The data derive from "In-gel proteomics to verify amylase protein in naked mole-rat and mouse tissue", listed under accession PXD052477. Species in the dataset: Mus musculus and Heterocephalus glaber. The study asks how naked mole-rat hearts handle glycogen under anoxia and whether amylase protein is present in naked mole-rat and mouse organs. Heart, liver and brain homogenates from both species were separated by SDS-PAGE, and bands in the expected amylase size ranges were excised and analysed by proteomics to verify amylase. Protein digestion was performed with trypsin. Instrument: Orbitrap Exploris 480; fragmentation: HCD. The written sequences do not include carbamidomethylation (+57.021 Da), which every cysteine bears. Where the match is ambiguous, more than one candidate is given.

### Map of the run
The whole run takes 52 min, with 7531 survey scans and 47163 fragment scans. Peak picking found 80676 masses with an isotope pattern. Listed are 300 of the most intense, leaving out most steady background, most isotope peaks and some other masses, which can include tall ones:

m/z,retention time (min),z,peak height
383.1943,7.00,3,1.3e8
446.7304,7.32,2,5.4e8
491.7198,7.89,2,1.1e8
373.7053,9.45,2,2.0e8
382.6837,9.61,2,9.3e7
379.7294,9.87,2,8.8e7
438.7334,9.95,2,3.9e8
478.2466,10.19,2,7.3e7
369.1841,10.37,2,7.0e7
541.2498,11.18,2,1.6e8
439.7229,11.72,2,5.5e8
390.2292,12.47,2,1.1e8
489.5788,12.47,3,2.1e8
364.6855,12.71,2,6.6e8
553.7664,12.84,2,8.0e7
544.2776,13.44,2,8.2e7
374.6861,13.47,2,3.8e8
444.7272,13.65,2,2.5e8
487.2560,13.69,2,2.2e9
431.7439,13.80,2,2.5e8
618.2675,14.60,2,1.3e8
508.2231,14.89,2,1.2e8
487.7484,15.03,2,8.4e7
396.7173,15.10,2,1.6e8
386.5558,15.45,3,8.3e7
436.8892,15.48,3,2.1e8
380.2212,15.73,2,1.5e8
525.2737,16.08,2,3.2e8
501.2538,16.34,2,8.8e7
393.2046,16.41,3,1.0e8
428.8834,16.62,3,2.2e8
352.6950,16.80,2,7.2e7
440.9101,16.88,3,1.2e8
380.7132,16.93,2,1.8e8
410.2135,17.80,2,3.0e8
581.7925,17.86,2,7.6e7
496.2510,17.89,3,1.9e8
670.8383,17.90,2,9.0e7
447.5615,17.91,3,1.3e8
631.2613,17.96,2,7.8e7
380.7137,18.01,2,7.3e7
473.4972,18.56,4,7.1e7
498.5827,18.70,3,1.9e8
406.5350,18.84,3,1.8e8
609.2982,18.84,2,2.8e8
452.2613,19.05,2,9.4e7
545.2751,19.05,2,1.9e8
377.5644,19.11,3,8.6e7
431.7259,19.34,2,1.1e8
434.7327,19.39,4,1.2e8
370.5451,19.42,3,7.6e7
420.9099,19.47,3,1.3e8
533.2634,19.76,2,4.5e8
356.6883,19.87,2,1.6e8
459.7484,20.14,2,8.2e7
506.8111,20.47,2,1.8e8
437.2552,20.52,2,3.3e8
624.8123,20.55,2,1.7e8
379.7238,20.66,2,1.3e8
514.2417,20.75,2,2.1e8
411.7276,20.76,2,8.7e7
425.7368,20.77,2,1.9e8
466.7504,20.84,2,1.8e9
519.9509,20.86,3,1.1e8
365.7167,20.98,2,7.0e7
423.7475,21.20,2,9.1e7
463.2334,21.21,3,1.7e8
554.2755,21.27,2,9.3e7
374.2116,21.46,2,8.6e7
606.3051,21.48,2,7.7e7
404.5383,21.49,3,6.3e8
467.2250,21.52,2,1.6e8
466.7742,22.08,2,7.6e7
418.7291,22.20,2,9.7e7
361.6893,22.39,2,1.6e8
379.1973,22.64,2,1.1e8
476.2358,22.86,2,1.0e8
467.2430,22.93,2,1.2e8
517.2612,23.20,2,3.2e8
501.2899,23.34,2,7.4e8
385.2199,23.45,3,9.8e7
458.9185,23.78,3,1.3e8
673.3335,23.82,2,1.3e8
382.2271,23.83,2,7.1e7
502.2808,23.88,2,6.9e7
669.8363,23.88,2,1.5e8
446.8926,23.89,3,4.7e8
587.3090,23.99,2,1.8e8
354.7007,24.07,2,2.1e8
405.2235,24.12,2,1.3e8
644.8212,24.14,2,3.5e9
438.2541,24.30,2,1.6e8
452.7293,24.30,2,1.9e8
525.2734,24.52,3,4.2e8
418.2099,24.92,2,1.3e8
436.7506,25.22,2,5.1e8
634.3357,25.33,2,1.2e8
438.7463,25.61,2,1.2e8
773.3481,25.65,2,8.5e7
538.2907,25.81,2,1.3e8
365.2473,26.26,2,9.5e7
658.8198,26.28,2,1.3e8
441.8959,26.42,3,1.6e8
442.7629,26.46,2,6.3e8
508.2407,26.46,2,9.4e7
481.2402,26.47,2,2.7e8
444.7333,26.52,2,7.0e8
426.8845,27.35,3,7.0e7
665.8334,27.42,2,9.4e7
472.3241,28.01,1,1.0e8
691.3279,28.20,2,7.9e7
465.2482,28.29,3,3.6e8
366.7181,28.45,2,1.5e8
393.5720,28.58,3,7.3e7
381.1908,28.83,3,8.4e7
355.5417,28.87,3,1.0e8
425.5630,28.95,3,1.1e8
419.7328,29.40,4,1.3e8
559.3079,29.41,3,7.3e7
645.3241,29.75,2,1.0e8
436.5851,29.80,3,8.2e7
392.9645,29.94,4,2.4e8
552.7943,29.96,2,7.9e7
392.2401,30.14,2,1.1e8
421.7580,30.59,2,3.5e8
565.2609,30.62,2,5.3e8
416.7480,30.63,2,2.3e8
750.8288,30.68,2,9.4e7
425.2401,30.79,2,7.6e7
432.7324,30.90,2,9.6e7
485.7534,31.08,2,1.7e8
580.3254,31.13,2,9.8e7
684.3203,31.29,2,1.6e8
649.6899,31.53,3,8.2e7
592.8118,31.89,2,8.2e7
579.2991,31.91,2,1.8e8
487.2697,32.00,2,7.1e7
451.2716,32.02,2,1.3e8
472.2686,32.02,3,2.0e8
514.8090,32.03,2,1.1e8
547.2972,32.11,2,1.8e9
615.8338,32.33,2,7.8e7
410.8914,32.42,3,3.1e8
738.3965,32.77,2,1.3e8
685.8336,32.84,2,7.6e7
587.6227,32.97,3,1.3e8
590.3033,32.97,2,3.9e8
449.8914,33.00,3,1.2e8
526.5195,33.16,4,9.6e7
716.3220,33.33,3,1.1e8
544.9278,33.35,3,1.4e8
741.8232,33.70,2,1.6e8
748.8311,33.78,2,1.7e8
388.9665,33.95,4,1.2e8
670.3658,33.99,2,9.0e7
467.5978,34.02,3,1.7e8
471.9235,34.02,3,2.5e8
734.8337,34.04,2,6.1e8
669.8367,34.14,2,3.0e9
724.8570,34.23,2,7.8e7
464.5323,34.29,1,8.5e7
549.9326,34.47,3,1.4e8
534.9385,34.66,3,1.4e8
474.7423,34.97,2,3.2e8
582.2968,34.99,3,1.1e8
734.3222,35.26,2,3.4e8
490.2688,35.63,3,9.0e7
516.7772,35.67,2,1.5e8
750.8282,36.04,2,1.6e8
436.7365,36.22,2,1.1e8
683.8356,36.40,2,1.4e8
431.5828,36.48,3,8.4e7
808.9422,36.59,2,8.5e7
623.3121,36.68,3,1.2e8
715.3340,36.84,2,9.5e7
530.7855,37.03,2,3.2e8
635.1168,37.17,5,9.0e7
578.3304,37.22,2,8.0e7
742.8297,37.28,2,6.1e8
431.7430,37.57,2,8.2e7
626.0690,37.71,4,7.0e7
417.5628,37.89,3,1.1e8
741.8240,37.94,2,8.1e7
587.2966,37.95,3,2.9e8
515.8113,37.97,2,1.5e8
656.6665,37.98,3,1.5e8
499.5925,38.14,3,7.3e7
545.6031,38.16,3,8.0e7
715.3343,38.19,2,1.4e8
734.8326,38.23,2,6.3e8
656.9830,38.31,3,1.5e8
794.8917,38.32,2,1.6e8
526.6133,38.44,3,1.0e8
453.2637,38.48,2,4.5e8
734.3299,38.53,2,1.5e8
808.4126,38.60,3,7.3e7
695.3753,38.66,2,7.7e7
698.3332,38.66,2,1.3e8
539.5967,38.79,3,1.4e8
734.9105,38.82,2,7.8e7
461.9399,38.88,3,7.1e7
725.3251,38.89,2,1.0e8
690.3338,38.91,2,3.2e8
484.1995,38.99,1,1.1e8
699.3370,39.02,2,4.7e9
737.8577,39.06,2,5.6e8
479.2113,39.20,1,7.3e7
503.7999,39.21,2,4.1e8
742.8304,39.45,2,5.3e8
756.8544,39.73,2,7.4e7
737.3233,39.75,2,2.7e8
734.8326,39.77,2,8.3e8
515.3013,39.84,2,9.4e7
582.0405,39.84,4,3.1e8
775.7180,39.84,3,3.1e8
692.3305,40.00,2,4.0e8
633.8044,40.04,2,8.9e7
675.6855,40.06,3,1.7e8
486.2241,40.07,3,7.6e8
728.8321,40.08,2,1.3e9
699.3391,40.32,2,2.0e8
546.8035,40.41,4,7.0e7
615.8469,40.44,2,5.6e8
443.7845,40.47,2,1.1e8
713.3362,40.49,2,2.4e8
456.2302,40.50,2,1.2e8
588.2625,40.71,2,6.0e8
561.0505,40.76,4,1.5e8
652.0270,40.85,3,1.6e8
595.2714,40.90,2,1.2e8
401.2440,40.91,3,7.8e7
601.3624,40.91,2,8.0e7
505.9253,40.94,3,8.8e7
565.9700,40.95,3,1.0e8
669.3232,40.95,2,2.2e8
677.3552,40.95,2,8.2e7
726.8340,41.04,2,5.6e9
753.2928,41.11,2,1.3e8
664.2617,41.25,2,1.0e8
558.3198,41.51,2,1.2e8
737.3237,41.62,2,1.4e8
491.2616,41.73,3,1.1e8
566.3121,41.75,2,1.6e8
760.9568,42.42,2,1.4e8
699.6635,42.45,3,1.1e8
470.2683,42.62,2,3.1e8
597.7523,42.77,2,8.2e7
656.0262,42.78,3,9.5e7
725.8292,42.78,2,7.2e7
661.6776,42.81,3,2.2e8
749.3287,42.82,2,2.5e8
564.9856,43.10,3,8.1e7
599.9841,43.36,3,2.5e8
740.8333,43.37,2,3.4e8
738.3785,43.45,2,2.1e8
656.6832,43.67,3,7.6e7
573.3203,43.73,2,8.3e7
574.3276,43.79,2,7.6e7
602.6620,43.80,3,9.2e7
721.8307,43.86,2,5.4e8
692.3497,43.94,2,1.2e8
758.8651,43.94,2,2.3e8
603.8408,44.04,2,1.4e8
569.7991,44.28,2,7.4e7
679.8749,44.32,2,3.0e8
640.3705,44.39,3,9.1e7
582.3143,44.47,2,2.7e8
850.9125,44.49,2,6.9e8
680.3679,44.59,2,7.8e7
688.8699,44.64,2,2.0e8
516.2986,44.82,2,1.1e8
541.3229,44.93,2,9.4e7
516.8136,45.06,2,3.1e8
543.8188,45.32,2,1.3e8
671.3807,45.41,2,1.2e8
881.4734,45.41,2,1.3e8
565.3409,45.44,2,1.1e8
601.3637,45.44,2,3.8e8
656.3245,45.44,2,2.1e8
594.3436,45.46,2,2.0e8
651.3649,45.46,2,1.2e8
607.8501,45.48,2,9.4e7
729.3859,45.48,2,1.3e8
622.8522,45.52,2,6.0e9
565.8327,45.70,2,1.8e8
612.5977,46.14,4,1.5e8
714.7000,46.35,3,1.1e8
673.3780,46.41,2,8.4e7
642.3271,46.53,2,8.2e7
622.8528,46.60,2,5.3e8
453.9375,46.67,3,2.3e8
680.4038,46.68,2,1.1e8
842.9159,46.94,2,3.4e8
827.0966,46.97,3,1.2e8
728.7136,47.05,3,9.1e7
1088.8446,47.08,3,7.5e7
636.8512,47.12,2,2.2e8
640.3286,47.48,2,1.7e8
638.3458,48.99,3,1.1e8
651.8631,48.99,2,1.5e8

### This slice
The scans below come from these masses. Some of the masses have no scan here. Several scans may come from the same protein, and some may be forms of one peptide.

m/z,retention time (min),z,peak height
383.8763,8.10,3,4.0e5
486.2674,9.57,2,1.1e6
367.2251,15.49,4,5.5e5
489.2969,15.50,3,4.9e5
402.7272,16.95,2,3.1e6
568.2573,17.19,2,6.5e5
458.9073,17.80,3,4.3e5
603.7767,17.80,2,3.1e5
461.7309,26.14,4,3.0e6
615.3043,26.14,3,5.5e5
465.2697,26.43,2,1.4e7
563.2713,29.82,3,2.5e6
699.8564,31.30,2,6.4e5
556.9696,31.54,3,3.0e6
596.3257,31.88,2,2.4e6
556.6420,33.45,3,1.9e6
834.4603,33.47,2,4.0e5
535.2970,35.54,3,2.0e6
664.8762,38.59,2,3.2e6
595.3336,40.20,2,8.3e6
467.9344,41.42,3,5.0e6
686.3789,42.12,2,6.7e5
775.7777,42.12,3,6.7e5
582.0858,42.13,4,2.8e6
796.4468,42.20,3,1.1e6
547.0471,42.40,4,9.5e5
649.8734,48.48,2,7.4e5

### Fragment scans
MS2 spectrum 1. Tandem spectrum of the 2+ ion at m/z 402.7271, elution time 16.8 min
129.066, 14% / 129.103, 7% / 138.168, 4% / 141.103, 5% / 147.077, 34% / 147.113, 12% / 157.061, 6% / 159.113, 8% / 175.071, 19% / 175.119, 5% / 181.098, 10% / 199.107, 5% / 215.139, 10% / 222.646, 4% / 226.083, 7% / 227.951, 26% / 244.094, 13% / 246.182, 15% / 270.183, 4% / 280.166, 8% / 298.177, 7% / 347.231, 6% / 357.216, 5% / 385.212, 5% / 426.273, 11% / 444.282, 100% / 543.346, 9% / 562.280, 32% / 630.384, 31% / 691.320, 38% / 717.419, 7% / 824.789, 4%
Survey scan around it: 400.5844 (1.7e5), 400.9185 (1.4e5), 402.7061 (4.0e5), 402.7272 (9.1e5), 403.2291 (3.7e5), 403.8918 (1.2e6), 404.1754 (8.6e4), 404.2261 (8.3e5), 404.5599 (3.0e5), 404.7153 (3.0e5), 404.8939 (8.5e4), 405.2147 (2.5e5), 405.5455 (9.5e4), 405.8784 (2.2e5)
Peaks accounted for: y1 (147.113), y3 (347.231), y5 (543.346), y6 (630.384), y7 (717.419), b2 (175.071), y1-H2O (129.103), y4-NH3++ (215.139), b2-H2O (157.061), b3-H2O (244.094), a2 (147.077)
Best hit: SSSPVISK
Conf.: 65%
Not ruled out: SSSVPISK - 25%
These differ by one swap of neighbours.

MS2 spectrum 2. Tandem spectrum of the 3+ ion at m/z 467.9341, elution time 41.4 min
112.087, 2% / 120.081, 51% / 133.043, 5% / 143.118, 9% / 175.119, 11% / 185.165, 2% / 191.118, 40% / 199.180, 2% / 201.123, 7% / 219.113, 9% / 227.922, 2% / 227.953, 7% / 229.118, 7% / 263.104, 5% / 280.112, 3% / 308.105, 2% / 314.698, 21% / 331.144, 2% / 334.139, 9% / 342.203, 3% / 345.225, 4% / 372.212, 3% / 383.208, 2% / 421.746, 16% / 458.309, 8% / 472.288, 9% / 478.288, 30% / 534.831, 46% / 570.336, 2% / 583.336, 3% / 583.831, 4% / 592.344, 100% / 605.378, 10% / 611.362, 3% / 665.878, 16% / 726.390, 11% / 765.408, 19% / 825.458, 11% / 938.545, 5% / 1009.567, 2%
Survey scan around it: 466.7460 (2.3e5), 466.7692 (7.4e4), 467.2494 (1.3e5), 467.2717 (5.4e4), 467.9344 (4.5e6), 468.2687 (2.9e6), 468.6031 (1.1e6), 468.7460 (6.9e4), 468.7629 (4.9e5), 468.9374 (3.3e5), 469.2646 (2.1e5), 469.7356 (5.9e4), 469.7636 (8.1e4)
Peaks accounted for: y1 (175.119), y4 (472.288), y5++ (314.698), y6++ (372.212), y7++ (421.746), y8++ (478.288), y9++ (534.831), y10++ (592.344), y11++ (665.878), b2 (219.113), b3 (334.139), y5-NH3 (611.362), y6-NH3 (726.390), y7-NH3 (825.458), y8-NH3 (938.545), y10-H2O++ (583.336), y10-NH3++ (583.831), a2 (191.118), internal VT (201.123), internal DL (229.118), internal FD (263.104), internal DLL (342.203), imm. R-NH3 (112.087), imm. F (120.081)
Best hit: AFDLLVDRPVTR
Conf.: 99%
Not ruled out: none
Another precursor seems to contribute: GICFIVAR/2 at m/z 468.26, with b3 (331.144), y3 (345.225), y4 (458.309), y5 (605.378), y6 (765.408)

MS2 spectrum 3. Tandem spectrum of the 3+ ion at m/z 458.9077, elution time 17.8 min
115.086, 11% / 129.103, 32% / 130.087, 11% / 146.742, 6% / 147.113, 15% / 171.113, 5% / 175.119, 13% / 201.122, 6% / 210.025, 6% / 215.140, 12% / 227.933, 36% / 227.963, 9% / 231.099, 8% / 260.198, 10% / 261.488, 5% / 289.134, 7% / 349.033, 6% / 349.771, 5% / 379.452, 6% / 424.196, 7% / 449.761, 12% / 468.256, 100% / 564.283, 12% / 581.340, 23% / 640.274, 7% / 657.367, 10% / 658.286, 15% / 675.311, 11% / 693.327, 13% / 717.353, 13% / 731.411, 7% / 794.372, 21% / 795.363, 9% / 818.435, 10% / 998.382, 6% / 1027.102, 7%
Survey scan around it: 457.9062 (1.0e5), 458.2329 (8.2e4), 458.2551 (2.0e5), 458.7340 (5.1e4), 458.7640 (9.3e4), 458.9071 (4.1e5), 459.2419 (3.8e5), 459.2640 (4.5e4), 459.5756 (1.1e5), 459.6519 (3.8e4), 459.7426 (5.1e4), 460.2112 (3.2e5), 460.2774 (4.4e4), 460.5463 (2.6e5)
Peaks accounted for: y1 (147.113), y4 (564.283), y5 (693.327), y6 (794.372), b4 (468.256), b5 (581.340), y1-H2O (129.103), y1-NH3 (130.087), y5-H2O (675.311), internal IT (215.140), internal TE (231.099), internal CK (289.134)
Best hit: RVPDITECKEK
Conf.: 95%
Not ruled out: none

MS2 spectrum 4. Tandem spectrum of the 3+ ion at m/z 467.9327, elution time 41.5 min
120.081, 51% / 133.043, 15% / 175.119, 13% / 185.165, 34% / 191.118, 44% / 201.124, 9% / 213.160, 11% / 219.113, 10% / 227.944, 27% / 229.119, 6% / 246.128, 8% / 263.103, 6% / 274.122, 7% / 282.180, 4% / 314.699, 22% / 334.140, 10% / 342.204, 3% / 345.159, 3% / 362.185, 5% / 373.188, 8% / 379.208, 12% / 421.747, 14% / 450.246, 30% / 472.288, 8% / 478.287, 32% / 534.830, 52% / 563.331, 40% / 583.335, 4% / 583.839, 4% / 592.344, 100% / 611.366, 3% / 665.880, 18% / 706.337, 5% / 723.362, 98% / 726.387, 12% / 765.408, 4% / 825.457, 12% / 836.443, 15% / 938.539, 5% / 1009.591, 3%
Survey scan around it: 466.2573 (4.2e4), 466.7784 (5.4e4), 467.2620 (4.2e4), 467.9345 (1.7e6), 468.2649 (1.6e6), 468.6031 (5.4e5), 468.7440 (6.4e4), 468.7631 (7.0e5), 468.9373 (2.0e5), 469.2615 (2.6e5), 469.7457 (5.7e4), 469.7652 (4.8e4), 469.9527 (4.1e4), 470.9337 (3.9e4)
Same precursor as scan 2 and at about the same time. Shared peaks include scan 2's y1, y4, y5++, y7++, y8++, y9++, y10++ and y11++.
Peaks accounted for: y1 (175.119), y4 (472.288), y5++ (314.699), y7++ (421.747), y8++ (478.287), y9++ (534.830), y10++ (592.344), y11++ (665.880), b2 (219.113), b3 (334.140), y5-NH3 (611.366), y6-NH3 (726.387), y7-NH3 (825.457), y8-NH3 (938.539), y10-H2O++ (583.335), a2 (191.118), internal LV-CO (185.165), internal VT (201.124), internal LV (213.160), internal DL (229.119), internal FD (263.103), internal DLL (342.204), imm. F (120.081), y10-H2O++ isotope (583.839)
Best hit: AFDLLVDRPVTR
Conf.: 99%
Not ruled out: none

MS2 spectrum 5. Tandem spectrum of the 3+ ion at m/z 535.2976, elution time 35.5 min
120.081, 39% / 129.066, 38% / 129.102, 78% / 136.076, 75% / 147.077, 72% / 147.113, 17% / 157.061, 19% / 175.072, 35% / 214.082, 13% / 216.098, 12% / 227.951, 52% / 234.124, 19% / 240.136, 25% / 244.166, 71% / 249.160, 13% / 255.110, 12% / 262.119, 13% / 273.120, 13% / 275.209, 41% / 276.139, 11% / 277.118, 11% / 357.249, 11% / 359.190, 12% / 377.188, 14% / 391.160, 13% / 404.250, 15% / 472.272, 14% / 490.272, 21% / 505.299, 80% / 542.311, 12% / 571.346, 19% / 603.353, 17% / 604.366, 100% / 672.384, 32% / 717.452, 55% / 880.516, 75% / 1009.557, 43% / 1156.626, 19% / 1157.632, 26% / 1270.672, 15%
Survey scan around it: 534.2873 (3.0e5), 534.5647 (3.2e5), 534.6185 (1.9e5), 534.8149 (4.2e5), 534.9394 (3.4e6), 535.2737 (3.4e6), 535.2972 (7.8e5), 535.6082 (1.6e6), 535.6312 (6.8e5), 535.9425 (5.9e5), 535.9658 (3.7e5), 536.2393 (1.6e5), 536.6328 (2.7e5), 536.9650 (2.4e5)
Peaks accounted for: y1 (147.113), y2 (244.166), y3 (357.249), y4 (472.272), y5 (571.346), y6 (672.384), b2 (276.139), b3 (377.188), b4 (490.272), b5 (603.353), y1-H2O (129.102)
Best hit: M[Oxidation]KTILSNQTVDIPK
Conf.: 99%
Not ruled out: none

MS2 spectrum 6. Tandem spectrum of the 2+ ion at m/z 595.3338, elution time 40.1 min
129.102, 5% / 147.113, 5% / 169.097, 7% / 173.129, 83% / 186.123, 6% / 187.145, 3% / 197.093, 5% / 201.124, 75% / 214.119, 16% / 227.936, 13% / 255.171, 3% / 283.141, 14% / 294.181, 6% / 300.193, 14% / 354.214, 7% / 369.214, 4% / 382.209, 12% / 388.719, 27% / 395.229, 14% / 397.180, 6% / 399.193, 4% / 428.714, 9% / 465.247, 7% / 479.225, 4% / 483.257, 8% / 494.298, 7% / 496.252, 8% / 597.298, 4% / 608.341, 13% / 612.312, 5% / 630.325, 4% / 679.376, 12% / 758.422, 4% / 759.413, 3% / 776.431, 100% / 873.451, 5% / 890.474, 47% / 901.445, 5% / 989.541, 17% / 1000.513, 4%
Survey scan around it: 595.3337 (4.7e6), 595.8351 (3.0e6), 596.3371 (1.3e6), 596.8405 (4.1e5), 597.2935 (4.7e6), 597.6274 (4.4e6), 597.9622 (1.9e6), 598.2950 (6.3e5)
Peaks accounted for: y1 (147.113), y2 (294.181), y3 (395.229), y4 (494.298), y5 (608.341), y6 (679.376), y7 (776.431), y7++ (388.719), y8 (890.474), y9 (989.541), b2 (201.124), b3 (300.193), y1-H2O (129.102), y7-H2O (758.422), y8-NH3 (873.451), a2 (173.129), internal PA (169.097), internal VN-CO (186.123), internal VN (214.119), internal NPA (283.141), internal VNPA (382.209), internal NPAN (397.180), internal PANVT (483.257), internal PANVTF (630.325)
Best hit: SLVNPANVTFK
Conf.: 99%
Not ruled out: none

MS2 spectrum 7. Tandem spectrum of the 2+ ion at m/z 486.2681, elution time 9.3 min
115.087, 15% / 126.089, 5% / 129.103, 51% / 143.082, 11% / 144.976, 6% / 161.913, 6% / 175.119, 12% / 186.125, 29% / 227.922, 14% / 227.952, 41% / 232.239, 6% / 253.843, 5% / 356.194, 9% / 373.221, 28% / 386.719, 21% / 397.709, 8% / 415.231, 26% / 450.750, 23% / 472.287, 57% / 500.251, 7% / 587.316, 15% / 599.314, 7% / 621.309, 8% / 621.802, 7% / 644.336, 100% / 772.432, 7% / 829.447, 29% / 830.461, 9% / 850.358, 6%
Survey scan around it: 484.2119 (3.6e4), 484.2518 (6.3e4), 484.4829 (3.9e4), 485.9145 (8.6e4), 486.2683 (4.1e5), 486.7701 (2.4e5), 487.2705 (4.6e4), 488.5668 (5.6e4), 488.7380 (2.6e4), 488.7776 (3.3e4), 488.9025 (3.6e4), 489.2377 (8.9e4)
Peaks accounted for: y1 (175.119), y3 (373.221), y4 (472.287), y5 (587.316), y6 (644.336), y7 (772.432), y7++ (386.719), y8 (829.447), y8++ (415.231), y9++ (450.750), b2 (143.082), b6 (500.251), b7 (599.314), y3-NH3 (356.194), a2 (115.087), internal GK (186.125)
Best hit: AAGKGDVPTR
Conf.: 99%
Not ruled out: none

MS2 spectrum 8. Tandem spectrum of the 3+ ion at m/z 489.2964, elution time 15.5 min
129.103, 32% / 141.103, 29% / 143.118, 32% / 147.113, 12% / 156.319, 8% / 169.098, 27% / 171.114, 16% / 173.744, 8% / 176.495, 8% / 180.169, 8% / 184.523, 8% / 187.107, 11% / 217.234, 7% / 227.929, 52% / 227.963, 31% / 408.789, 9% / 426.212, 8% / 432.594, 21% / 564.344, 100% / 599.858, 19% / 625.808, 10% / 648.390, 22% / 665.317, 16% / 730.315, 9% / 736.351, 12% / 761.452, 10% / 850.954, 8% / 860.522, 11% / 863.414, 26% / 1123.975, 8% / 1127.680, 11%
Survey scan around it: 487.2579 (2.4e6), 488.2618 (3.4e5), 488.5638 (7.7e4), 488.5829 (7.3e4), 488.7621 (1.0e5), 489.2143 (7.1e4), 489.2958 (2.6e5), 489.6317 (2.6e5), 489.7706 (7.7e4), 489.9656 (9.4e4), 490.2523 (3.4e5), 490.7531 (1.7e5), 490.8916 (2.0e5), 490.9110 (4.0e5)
Peaks accounted for: y1 (147.113), y6 (761.452), y7 (860.522), y10 (1127.680), y10++ (564.344), y11++ (599.858), y12++ (648.390), y12+++ (432.594), b2 (171.114), y1-H2O (129.103), a2 (143.118)
Best hit: VAPAPAVVKKQETK
Conf.: 90%
Not ruled out: none

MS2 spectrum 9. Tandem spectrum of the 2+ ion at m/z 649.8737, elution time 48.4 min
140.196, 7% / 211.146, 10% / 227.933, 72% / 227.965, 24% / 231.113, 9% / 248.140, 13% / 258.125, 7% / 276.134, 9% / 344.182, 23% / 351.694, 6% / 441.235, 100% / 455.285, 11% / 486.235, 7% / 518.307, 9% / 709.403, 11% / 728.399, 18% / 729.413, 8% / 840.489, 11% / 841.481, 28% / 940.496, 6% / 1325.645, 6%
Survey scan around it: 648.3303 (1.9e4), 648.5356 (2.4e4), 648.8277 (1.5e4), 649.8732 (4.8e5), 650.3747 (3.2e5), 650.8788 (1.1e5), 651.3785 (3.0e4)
Peaks accounted for: y3 (344.182), y4 (441.235), b2 (276.134), b2-H2O (258.125), b4-H2O (486.235), b6-NH3 (728.399), b7-H2O (840.489), b7-NH3 (841.481), b9-NH3++ (518.307), a2 (248.140), internal LP (211.146)
Best hit: QFIDKLLPPID
Conf.: 90%
Not ruled out: none

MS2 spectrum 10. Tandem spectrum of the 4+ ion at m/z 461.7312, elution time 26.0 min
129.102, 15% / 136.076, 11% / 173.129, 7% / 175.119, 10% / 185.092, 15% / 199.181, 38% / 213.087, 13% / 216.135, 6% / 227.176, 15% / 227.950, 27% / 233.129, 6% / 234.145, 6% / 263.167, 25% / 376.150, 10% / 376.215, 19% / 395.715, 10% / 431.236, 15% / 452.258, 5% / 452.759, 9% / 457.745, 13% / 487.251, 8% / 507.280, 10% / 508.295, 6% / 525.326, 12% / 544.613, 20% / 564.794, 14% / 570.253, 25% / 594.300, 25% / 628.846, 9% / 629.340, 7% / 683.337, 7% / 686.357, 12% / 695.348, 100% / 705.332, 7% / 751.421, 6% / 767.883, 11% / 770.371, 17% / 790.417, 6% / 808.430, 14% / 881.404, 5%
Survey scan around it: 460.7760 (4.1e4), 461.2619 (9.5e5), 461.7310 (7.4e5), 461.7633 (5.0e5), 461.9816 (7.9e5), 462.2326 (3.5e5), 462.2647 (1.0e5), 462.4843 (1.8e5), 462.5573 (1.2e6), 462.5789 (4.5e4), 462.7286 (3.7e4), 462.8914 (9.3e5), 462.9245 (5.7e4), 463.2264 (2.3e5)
Peaks accounted for: y1 (175.119), y4 (525.326), y4++ (263.167), y6 (751.421), y6++ (376.215), y7++ (457.745), y8++ (507.280), y9++ (564.794), y10++ (628.846), y11++ (686.357), y12++ (767.883), y13+++ (544.613), b2 (213.087), y4-NH3 (508.295), a2 (185.092), internal DPY (376.150), imm. Y (136.076)
Best hit: PDPYDKDVYPEPPRR
Conf.: 99%
Not ruled out: none
Another precursor seems to contribute: LLTYNAAR/2 at m/z 461.26, with b2 (227.176), y4 (431.236), y5 (594.300), y6 (695.348), y7 (808.430)

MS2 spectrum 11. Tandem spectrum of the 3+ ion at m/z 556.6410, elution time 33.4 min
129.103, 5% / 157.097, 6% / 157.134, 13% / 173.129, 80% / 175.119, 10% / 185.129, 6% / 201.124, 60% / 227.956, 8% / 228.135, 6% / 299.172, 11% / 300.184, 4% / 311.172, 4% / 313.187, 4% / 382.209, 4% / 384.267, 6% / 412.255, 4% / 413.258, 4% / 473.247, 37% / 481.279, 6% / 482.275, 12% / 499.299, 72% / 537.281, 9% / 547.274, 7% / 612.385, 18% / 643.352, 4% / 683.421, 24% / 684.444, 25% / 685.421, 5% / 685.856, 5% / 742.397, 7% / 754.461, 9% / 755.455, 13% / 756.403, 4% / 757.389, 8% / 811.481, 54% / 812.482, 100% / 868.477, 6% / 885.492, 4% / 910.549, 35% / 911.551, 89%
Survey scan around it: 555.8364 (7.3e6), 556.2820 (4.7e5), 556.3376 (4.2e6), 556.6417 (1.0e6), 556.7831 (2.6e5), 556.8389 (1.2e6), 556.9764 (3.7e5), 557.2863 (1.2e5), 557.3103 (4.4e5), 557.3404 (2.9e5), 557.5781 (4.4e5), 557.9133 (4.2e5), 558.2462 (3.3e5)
Peaks accounted for: y1 (175.119), y4 (473.247), y6 (643.352), y7 (757.389), y8 (885.492), y12++ (685.856), y13++ (742.397), b2 (185.129), a2 (157.134)
Best hit: ALIEQEVKNGIPSNR
Conf.: 90%
Not ruled out: none
Another precursor seems to contribute: TVVGAAIPVQR/2 at m/z 555.84, with b2 (201.124), y4 (499.299), y5 (612.385), y6 (683.421), y7 (754.461), y8 (811.481), y9 (910.549)

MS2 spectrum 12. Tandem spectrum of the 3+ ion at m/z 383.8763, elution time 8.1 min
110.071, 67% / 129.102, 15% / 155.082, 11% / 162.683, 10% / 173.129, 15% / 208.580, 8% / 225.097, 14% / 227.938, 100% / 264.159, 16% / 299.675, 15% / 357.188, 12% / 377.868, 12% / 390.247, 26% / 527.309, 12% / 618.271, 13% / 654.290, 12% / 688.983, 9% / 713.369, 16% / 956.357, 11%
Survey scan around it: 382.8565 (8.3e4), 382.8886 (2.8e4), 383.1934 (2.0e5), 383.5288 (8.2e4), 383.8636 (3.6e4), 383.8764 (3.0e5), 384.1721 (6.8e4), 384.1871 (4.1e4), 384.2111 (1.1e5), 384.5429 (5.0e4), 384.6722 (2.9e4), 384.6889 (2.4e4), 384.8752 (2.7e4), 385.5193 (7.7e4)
Peaks accounted for: y3 (390.247), y4 (527.309), y4++ (264.159), y5++ (299.675), y6 (713.369), y6++ (357.188), b2 (225.097), y1-H2O (129.102), p-H2O+++ (377.868), imm. H (110.071)
Best hit: HSIVDAHSRK
Conf.: 99%
Not ruled out: none

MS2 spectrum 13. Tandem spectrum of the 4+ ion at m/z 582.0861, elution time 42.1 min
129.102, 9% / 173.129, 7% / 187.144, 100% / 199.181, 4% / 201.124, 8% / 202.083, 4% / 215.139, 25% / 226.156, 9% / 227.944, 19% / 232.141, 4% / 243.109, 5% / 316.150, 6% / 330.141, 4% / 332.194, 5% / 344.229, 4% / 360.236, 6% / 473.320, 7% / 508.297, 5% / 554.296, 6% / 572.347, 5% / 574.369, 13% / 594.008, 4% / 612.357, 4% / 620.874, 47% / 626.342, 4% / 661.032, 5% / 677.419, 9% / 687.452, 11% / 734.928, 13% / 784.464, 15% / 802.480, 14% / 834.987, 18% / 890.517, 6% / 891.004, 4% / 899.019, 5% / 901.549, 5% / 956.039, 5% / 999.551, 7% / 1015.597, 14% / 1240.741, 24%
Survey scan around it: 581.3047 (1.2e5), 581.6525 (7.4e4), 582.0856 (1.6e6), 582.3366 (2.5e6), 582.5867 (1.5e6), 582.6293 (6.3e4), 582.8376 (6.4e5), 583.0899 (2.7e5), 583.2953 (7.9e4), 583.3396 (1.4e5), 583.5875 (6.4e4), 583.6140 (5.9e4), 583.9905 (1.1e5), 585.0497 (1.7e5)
Peaks accounted for: y2 (232.141), y3 (360.236), y4 (473.320), y5 (574.369), y6 (687.452), y6++ (344.229), y7 (802.480), y8 (901.549), y9 (1015.597), y9++ (508.297), y10++ (572.347), y11 (1240.741), y11++ (620.874), y12++ (677.419), y13++ (734.928), y14++ (784.464), y15++ (834.987), y16++ (899.019), y17++ (956.039), y18++ (999.551), b2 (215.139), y11-NH3++ (612.357), a2 (187.144), internal LS-CO (173.129), internal LS (201.124), internal SN (202.083), internal PK (226.156), internal NQ (243.109), internal TVD (316.150), internal SNQ (330.141), internal PKNVD (554.296)
Best hit: TILSNQTVDIPKNVDITLKGR
Conf.: 99%
Not ruled out: none

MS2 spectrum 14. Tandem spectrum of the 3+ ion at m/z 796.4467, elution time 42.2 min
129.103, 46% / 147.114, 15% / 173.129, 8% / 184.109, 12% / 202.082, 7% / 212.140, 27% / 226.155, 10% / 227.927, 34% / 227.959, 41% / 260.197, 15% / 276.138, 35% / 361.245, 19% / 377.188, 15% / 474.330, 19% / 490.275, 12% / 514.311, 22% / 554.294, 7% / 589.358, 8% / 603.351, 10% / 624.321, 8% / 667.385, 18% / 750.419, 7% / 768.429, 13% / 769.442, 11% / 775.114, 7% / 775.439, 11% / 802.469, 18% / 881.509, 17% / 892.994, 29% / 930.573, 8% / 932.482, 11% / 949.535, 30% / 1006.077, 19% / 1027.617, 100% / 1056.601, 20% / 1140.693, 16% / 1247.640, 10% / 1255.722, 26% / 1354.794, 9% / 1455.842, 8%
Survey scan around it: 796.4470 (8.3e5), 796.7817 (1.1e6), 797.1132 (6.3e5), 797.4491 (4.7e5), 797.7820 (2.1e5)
Relative to scan 5, this peptide measures about 783.45 Da heavier. The peaks in common include scan 5's b2, b3, b4, b5 and y1. Shifted by that mass: that scan's y2 to 1027.617 (y9 here), y3 to 1140.693 (y10 here), y4 to 1255.722 (y11 here), y5 to 1354.794 (y12 here), y6 to 1455.842 (y13 here).
Peaks accounted for: y1 (147.114), y2 (260.197), y3 (361.245), y4 (474.330), y5 (589.358), y7 (802.469), y8 (930.573), y9 (1027.617), y9++ (514.311), y10 (1140.693), y11 (1255.722), y12 (1354.794), y13 (1455.842), y16++ (892.994), y17++ (949.535), y18++ (1006.077), y19++ (1056.601), b2 (276.138), b3 (377.188), b4 (490.275), b5 (603.351), b8 (932.482), b11 (1247.640), b11++ (624.321), y1-H2O (129.103), b2-CH4SO (212.140), p-CH4SO+++ (775.114), internal SN (202.082), internal PK (226.155), internal PKNVD (554.294)
Best hit: M[Oxidation]KTILSNQTVDIPKNVDITLK
Conf.: 99%
Not ruled out: none

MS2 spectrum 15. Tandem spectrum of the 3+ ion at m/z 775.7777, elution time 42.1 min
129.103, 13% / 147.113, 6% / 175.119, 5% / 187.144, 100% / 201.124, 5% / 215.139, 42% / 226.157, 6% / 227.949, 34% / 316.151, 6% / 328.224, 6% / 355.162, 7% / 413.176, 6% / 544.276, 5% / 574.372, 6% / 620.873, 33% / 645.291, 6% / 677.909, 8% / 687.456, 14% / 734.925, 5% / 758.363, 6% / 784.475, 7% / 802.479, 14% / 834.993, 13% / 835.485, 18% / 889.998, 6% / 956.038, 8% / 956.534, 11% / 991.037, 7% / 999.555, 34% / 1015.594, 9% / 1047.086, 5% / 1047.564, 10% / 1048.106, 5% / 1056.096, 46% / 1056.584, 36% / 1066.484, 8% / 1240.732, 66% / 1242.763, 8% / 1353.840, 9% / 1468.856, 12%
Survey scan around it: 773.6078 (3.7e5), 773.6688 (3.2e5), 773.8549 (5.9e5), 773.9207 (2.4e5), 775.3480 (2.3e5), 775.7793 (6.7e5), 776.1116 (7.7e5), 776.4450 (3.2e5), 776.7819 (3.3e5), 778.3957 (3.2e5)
The same neutral mass as scan 13, at another charge and at about the same time. The peaks in common include that scan's y7, y9, y11, y11++, y13++, y15++, y17++ and y18++.
Peaks accounted for: y1 (175.119), y5 (574.372), y6 (687.456), y7 (802.479), y9 (1015.594), y11 (1240.732), y11++ (620.873), y13 (1468.856), y13++ (734.925), y15++ (834.993), y17++ (956.038), y18++ (999.555), y19++ (1056.096), b2 (215.139), b3 (328.224), y18-NH3++ (991.037), y19-H2O++ (1047.086), a2 (187.144), internal LS (201.124), internal PK (226.157), internal TVD (316.151), y17++ isotope (956.534)
Best hit: TILSNQTVDIPKNVDITLKGR
Conf.: 99%
Not ruled out: none

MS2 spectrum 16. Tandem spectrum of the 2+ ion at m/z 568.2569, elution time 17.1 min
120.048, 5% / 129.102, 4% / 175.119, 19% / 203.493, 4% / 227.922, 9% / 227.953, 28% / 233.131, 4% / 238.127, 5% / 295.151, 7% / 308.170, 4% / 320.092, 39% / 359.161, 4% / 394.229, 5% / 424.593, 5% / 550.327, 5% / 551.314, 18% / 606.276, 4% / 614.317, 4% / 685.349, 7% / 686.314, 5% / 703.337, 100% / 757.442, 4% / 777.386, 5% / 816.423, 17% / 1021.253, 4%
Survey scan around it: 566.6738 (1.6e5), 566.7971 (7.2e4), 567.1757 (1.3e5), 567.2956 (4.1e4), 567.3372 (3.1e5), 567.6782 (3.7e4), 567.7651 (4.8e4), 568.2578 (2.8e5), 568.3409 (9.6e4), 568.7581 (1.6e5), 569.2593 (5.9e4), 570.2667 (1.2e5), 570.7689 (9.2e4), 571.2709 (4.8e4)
Peaks accounted for: y1 (175.119), y6 (703.337), y7 (816.423), b3 (320.092), y6-NH3 (686.314)
Best hit: GDM[Oxidation]LPNSTER
Conf.: 90%
Not ruled out: none

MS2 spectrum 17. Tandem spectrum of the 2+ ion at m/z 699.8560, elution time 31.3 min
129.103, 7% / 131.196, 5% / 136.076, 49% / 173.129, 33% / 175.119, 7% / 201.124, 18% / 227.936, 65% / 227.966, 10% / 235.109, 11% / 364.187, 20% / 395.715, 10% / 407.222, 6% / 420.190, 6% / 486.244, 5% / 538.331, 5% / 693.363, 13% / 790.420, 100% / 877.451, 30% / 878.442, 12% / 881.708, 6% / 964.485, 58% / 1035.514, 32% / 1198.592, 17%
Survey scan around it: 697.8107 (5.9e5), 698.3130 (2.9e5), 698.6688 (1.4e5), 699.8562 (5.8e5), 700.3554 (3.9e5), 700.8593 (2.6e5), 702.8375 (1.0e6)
Peaks accounted for: y1 (175.119), y7 (693.363), y8 (790.420), y8++ (395.715), y9 (877.451), y10 (964.485), y11 (1035.514), y12 (1198.592), b2 (201.124), b3 (364.187), a2 (173.129), internal YA (235.109), imm. Y (136.076)
Best hit: SLYASSPGGAYVAR
Conf.: 99%
Not ruled out: none

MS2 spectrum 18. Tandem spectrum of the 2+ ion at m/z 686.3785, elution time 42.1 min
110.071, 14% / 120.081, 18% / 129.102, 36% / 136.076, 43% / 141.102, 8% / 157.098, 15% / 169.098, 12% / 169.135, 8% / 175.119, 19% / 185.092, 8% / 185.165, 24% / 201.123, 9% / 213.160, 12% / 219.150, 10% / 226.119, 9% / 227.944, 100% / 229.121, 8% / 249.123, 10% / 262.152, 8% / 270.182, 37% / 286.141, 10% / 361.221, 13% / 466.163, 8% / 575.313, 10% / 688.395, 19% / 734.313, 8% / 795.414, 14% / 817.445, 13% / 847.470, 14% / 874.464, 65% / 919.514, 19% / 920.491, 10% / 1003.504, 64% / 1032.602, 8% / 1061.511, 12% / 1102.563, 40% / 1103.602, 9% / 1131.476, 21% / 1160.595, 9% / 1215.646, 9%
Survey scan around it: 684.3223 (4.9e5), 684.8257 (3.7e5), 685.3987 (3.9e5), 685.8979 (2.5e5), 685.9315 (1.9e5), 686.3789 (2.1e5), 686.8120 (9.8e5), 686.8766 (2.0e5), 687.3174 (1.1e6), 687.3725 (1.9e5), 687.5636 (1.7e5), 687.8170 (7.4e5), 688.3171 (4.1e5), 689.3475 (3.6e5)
Peaks accounted for: y1 (175.119), y2 (262.152), y3 (361.221), y5 (575.313), y6 (688.395), y7 (817.445), y8 (874.464), y9 (1003.504), y10 (1102.563), y11 (1215.646), b2 (157.098), b3 (270.182), a2 (129.102), internal VL-CO (185.165), internal VL (213.160), internal VEG (286.141)
Best hit: GVLVEGELVDVSR
Conf.: 99%
Not ruled out: none

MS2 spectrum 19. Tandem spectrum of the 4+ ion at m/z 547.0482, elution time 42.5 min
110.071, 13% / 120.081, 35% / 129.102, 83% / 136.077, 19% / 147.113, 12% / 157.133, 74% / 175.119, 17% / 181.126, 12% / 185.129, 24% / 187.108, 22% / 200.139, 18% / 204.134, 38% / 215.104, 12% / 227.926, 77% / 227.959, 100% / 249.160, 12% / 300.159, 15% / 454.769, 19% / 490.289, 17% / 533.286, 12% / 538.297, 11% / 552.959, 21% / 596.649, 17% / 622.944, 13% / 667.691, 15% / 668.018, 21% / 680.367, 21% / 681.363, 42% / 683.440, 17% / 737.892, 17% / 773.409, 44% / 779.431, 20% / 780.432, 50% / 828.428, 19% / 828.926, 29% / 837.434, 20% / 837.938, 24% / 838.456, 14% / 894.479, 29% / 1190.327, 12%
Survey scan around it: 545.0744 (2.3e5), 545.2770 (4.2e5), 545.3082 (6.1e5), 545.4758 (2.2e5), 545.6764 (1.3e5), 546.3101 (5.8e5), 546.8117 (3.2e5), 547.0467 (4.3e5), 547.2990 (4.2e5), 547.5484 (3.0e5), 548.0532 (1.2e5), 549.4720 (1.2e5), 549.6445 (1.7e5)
Peaks accounted for: no ion series assigned
Best hit: not identified

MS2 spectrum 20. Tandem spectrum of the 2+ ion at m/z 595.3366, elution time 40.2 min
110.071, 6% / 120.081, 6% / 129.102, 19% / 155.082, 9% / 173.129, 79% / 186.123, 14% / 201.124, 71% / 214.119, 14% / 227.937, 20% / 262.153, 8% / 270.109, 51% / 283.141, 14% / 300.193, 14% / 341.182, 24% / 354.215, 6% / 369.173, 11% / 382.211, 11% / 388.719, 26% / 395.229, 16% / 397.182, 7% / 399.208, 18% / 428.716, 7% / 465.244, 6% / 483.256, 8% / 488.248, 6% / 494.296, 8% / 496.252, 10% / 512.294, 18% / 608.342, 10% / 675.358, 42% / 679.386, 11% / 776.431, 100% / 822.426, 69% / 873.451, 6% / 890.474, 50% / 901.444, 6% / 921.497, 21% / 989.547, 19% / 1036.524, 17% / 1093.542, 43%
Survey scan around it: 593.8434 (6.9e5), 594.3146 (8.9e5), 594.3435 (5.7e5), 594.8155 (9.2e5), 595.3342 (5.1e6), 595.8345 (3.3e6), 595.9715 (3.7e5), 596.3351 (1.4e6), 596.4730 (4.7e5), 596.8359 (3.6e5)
The same precursor as scan 6 and at about the same time. The peaks in common include scan 6's y3, y4, y5, y6, y7, y7++, y8 and y9.
Peaks accounted for: y3 (395.229), y4 (494.296), y5 (608.342), y6 (679.386), y7 (776.431), y7++ (388.719), y8 (890.474), y9 (989.547), b2 (201.124), b3 (300.193), y1-H2O (129.102), y8-NH3 (873.451), a2 (173.129), internal VN-CO (186.123), internal VN (214.119), internal NPA (283.141), internal VNPA (382.211), internal NPAN (397.182), internal PANVT (483.256), imm. F (120.081)
Best hit: SLVNPANVTFK
Conf.: 99%
Not ruled out: none

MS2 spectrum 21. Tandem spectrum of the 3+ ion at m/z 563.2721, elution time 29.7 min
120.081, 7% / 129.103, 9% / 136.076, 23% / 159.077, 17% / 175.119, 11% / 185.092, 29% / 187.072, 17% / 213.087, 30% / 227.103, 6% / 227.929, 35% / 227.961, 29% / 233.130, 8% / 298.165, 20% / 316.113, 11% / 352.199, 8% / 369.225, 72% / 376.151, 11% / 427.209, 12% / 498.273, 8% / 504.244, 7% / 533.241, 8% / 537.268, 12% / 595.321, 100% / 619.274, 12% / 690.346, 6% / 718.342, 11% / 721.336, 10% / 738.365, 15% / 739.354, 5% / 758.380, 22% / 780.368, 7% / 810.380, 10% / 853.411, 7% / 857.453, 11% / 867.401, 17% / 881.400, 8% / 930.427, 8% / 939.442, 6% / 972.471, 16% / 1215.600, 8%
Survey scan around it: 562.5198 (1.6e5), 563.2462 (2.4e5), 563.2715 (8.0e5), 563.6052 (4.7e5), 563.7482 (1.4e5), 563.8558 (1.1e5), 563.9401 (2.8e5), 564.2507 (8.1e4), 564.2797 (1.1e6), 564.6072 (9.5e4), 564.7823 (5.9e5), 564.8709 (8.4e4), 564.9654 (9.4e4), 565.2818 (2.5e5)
Against scan 10, the neutral mass is about 156.10 Da lighter. The peaks in common include that scan's b2 and y1. Moved by the same mass, divided by the ion's charge: that scan's y4 to 369.225 (y3 here), y6 to 595.321 (y5 here), y6++ to 298.165 (y5++ here).
Peaks accounted for: y1 (175.119), y3 (369.225), y4 (498.273), y5 (595.321), y5++ (298.165), y6 (758.380), y7 (857.453), y8 (972.471), y10 (1215.600), y12++ (738.365), b2 (213.087), b8 (930.427), y3-NH3 (352.199), a2 (185.092), internal PE (227.103), internal DPY (376.151), internal PYDK (504.244), internal PYDKD (619.274), internal PYDKDV (718.342), imm. Y (136.076)
Best hit: PDPYDKDVYPEPPR
Conf.: 99%
Not ruled out: none

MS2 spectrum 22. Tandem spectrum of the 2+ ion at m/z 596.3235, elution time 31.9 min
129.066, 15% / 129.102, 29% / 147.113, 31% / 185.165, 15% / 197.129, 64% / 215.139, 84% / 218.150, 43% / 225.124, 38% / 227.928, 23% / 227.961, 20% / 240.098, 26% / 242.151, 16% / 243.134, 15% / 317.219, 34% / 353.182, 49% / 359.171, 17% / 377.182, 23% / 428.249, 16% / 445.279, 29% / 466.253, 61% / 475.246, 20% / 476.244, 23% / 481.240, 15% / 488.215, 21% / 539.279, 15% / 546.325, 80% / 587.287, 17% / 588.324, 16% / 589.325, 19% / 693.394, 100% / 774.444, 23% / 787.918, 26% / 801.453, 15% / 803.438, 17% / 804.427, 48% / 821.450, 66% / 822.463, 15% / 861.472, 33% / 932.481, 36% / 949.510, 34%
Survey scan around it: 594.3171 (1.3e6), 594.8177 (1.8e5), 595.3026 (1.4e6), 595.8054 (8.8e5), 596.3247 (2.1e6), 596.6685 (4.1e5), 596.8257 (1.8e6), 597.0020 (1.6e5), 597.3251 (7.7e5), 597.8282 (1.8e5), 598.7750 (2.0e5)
Peaks accounted for: y1 (147.113), y2 (218.150), y3 (317.219), y4 (445.279), y5 (546.325), y6 (693.394), y7 (821.450), y8 (949.510), b2 (243.134), y1-H2O (129.102), y4-NH3 (428.249), y7-H2O (803.438), y7-NH3 (804.427), y8-NH3 (932.481), y8-H2O++ (466.253), b2-H2O (225.124), b3-H2O (353.182), b4-H2O (481.240), a2 (215.139), internal LQ (242.151), internal QFT-H2O (359.171), internal QFT (377.182)
Best hit: ELQQFTQVAK
Conf.: 99%
Not ruled out: none

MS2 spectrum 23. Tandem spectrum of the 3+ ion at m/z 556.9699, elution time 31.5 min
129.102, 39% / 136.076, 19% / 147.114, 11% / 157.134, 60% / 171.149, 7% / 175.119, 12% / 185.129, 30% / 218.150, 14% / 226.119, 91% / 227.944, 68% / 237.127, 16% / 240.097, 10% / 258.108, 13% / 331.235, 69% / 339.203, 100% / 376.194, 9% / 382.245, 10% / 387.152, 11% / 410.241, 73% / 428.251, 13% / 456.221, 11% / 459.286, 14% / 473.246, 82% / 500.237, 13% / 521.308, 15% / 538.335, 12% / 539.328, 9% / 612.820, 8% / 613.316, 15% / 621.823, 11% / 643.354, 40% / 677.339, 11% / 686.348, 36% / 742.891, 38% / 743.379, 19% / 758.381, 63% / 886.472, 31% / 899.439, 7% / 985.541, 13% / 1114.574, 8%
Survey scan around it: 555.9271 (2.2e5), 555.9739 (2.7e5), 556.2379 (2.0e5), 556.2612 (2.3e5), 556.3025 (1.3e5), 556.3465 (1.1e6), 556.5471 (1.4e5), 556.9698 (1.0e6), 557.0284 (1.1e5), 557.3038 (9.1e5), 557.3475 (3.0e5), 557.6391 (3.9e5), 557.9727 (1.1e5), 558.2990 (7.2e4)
Relative to scan 11, this peptide measures about 0.99 Da heavier. Recurring here: scan 11's b2, y1, y4 and y6. Moved by the same mass, divided by the ion's charge: scan 11's y7 to 758.381, y8 to 886.472, y12++ to 686.348, y13++ to 742.891.
Peaks accounted for: y1 (175.119), y3 (376.194), y4 (473.246), y4++ (237.127), y6 (643.354), y7 (758.381), y8 (886.472), y9 (985.541), y10 (1114.574), y11++ (621.823), y12++ (686.348), y13++ (742.891), b2 (185.129), y4-NH3 (456.221), y11-H2O++ (612.820), y11-NH3++ (613.316), y12-H2O++ (677.339), a2 (157.134), internal EQ-H2O (240.097), internal EQ (258.108), internal EQE (387.152), internal IEQE (500.237)
Best hit: ALIEQEVKN[Deamidated]GIPSNR
Conf.: 99%
Not ruled out: none

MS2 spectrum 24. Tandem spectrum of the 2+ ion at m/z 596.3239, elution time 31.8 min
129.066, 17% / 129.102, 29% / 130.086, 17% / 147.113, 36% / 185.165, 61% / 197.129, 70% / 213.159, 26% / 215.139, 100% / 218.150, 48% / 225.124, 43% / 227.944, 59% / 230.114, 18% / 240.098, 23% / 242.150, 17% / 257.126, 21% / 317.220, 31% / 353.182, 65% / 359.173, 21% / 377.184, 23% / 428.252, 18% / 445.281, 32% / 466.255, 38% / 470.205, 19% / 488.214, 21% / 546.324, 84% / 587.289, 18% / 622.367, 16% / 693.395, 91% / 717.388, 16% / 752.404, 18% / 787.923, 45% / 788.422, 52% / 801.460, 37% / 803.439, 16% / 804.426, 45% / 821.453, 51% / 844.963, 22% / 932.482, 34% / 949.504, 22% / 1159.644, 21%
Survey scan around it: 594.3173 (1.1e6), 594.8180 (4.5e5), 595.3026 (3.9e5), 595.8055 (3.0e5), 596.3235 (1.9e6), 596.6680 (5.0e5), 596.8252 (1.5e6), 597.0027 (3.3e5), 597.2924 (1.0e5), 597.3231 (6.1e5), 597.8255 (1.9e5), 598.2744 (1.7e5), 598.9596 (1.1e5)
The same precursor as scan 22 and at about the same time. The peaks in common include that scan's y1, y2, y3, y4, y5, y6, y7 and y8.
Peaks accounted for: y1 (147.113), y2 (218.150), y3 (317.220), y4 (445.281), y5 (546.324), y6 (693.395), y7 (821.453), y8 (949.504), y1-H2O (129.102), y1-NH3 (130.086), y4-NH3 (428.252), y7-H2O (803.439), y7-NH3 (804.426), y8-NH3 (932.482), y8-H2O++ (466.255), b2-H2O (225.124), b3-H2O (353.182), a2 (215.139), internal TQ (230.114), internal LQ (242.150), internal QQ (257.126), internal QFT-H2O (359.173), internal QFT (377.184)
Best hit: ELQQFTQVAK
Conf.: 99%
Not ruled out: none

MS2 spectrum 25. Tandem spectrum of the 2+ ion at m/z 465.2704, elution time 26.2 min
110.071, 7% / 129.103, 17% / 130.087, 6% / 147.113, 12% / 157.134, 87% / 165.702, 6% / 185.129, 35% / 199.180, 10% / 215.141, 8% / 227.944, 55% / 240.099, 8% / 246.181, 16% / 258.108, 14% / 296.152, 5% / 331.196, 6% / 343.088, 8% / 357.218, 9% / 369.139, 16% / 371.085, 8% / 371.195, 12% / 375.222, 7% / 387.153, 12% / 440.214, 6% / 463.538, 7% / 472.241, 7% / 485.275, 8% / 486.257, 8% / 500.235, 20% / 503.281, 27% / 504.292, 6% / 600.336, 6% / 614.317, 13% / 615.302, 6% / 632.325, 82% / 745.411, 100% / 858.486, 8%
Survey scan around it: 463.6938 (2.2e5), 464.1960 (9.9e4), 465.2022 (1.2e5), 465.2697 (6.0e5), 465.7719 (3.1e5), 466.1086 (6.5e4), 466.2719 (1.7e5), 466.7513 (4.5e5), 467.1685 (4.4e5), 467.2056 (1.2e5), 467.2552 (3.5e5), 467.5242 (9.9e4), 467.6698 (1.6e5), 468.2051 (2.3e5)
Against scan 23, the neutral mass is about 739.36 Da lighter. Shared peaks include that scan's b2. Moved by the same mass: that scan's y8 to 147.113 (y1 here), y9 to 246.181 (y2 here), y10 to 375.222 (y3 here).
Peaks accounted for: y1 (147.113), y2 (246.181), y3 (375.222), y4 (503.281), y5 (632.325), y6 (745.411), y7 (858.486), b2 (185.129), y1-H2O (129.103), y1-NH3 (130.087), y4-H2O (485.275), y4-NH3 (486.257), y5-H2O (614.317), y5-NH3 (615.302), a2 (157.134), internal EQ-H2O (240.099), internal EQ (258.108), internal EQE-H2O (369.139), internal IEQ (371.195), internal EQE (387.153), internal IEQE (500.235)
Best hit: ALIEQEVK
Conf.: 99%
Not ruled out: none

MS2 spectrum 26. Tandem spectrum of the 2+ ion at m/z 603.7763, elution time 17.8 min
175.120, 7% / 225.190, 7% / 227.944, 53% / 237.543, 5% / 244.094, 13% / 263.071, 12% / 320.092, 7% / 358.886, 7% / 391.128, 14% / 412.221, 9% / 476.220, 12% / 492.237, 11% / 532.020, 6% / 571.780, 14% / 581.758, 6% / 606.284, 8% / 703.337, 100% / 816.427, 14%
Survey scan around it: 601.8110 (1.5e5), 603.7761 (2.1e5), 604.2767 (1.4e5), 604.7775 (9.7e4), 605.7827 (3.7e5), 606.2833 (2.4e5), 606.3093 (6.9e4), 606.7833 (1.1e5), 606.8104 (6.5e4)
Against scan 16, this peptide measures about 71.04 Da heavier. Recurring here: that scan's y1, y6 and y7. Moved by the same mass: scan 16's b3 to 391.128 (b4 here).
Peaks accounted for: y1 (175.120), y4 (492.237), y5 (606.284), y6 (703.337), y7 (816.427), b3 (244.094), b4 (391.128), p-CH4SO++ (571.780), internal DM[Oxidation] (263.071), internal GDM[Oxidation] (320.092), internal LPNS (412.221)
Best hit: AGDM[Oxidation]LPNSTER
Conf.: 99%
Not ruled out: none

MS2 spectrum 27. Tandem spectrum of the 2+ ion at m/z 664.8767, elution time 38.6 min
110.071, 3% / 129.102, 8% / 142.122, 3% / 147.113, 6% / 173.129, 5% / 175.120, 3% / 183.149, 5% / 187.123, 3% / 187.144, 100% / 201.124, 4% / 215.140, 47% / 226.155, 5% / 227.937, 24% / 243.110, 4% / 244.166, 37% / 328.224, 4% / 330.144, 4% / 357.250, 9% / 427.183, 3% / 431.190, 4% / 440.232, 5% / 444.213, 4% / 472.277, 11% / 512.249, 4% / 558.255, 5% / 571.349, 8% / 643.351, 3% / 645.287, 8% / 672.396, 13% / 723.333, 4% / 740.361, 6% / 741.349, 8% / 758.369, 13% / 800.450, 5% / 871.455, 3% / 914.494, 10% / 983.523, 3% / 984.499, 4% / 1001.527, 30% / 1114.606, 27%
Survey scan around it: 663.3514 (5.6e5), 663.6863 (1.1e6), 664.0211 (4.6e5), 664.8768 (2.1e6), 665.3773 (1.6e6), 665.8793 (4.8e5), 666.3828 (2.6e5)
Against scan 15, this peptide measures about 996.57 Da lighter. Recurring here: that scan's b2 and b3. Shifted by that mass: scan 15's y11 to 244.166 (y2 here), y13 to 472.277 (y4 here).
Peaks accounted for: y1 (147.113), y2 (244.166), y3 (357.250), y4 (472.277), y5 (571.349), y6 (672.396), y7 (800.450), y8 (914.494), y9 (1001.527), y10 (1114.606), b2 (215.140), b3 (328.224), y1-H2O (129.102), y2-H2O (226.155), y9-H2O (983.523), y9-NH3 (984.499), a2 (187.144), internal LS-CO (173.129), internal LS (201.124), internal NQ (243.110), internal SNQ (330.144), internal SNQT (431.190)
Best hit: TILSNQTVDIPK
Conf.: 99%
Not ruled out: none

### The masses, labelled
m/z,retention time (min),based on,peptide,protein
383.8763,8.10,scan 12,HSIVDAHSRK,Arpin (G5CAA2)
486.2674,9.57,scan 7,AAGKGDVPTR,60S ribosomal protein L7a (G5B8H0)
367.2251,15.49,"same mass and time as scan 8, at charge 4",VAPAPAVVKKQETK,60S ribosomal protein L7a (G5B8H0)
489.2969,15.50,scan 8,VAPAPAVVKKQETK,60S ribosomal protein L7a (G5B8H0)
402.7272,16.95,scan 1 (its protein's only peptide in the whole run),SSSPVISK (uncertain),"Map7d2, if the peptide is right (rests on one peptide)"
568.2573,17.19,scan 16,GDM[Oxidation]LPNSTER,Pcbp1 (or a close relative)
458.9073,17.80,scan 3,RVPDITECKEK,Ndufb10
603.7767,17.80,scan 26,AGDM[Oxidation]LPNSTER,Pcbp1 (or a close relative)
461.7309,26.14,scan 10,PDPYDKDVYPEPPRR,Ndufb10
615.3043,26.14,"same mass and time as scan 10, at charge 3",PDPYDKDVYPEPPRR,Ndufb10
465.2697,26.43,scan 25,ALIEQEVK,Lypla1
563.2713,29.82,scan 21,PDPYDKDVYPEPPR,Ndufb10
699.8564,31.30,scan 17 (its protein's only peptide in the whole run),SLYASSPGGAYVAR,Vim (rests on one peptide)
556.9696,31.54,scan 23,ALIEQEVKN[Deamidated]GIPSNR,Lypla1
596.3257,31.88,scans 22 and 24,ELQQFTQVAK,Ndufb10
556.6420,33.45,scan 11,ALIEQEVKNGIPSNR,Lypla1
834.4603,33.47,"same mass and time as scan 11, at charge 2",ALIEQEVKNGIPSNR,Lypla1
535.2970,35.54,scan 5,M[Oxidation]KTILSNQTVDIPK,Rpl9
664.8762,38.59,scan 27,TILSNQTVDIPK,Rpl9
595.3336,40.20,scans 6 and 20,SLVNPANVTFK,Lypla1
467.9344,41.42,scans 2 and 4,AFDLLVDRPVTR,Ndufb10
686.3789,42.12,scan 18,GVLVEGELVDVSR,Arpin (G5CAA2)
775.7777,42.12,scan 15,TILSNQTVDIPKNVDITLKGR,Rpl9
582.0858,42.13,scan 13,TILSNQTVDIPKNVDITLKGR,Rpl9
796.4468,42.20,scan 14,M[Oxidation]KTILSNQTVDIPKNVDITLK,Rpl9
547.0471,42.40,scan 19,unknown,-
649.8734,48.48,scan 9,QFIDKLLPPID,Lypla1

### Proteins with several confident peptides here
- Scans 2, 3, 4, 10, 21, 22 and 24: 5 peptides of NADH dehydrogenase [ubiquinone] 1 beta subcomplex subunit 10 (Ndufb10, G5BY58, Heterocephalus glaber). These scans cover residues 2-16, 36-47, 70-80 and 128-137 of its 176 residues.
- Scans 5, 13, 14, 15 and 27: 4 peptides of Large ribosomal subunit protein uL6 (Rpl9, G5C3U8, Heterocephalus glaber). These scans cover residues 1-23 of its 192 residues.
- Scans 6, 9, 11, 20, 23 and 25: 4 peptides of Acyl-protein thioesterase 1 (Lypla1, A0AAX6NV40, Heterocephalus glaber). These scans cover residues 98-112, 191-201 and 220-230 of its 230 residues.
- Scans 7 and 8: 2 peptides of 60S ribosomal protein L7a (GW7_14312, G5B8H0, Heterocephalus glaber). These scans cover residues 52-65 and 162-171 of its 306 residues.
- Scans 12 and 18: 2 peptides of Arpin (GW7_08827, G5CAA2, Heterocephalus glaber). These scans cover residues 34-56 of its 317 residues.
- Scans 16 and 26: 2 peptides of Poly(rC)-binding protein 1 (Pcbp1, P60335, Mus musculus). These scans cover residues 134-144 of its 356 residues. Each could also come from a close relative.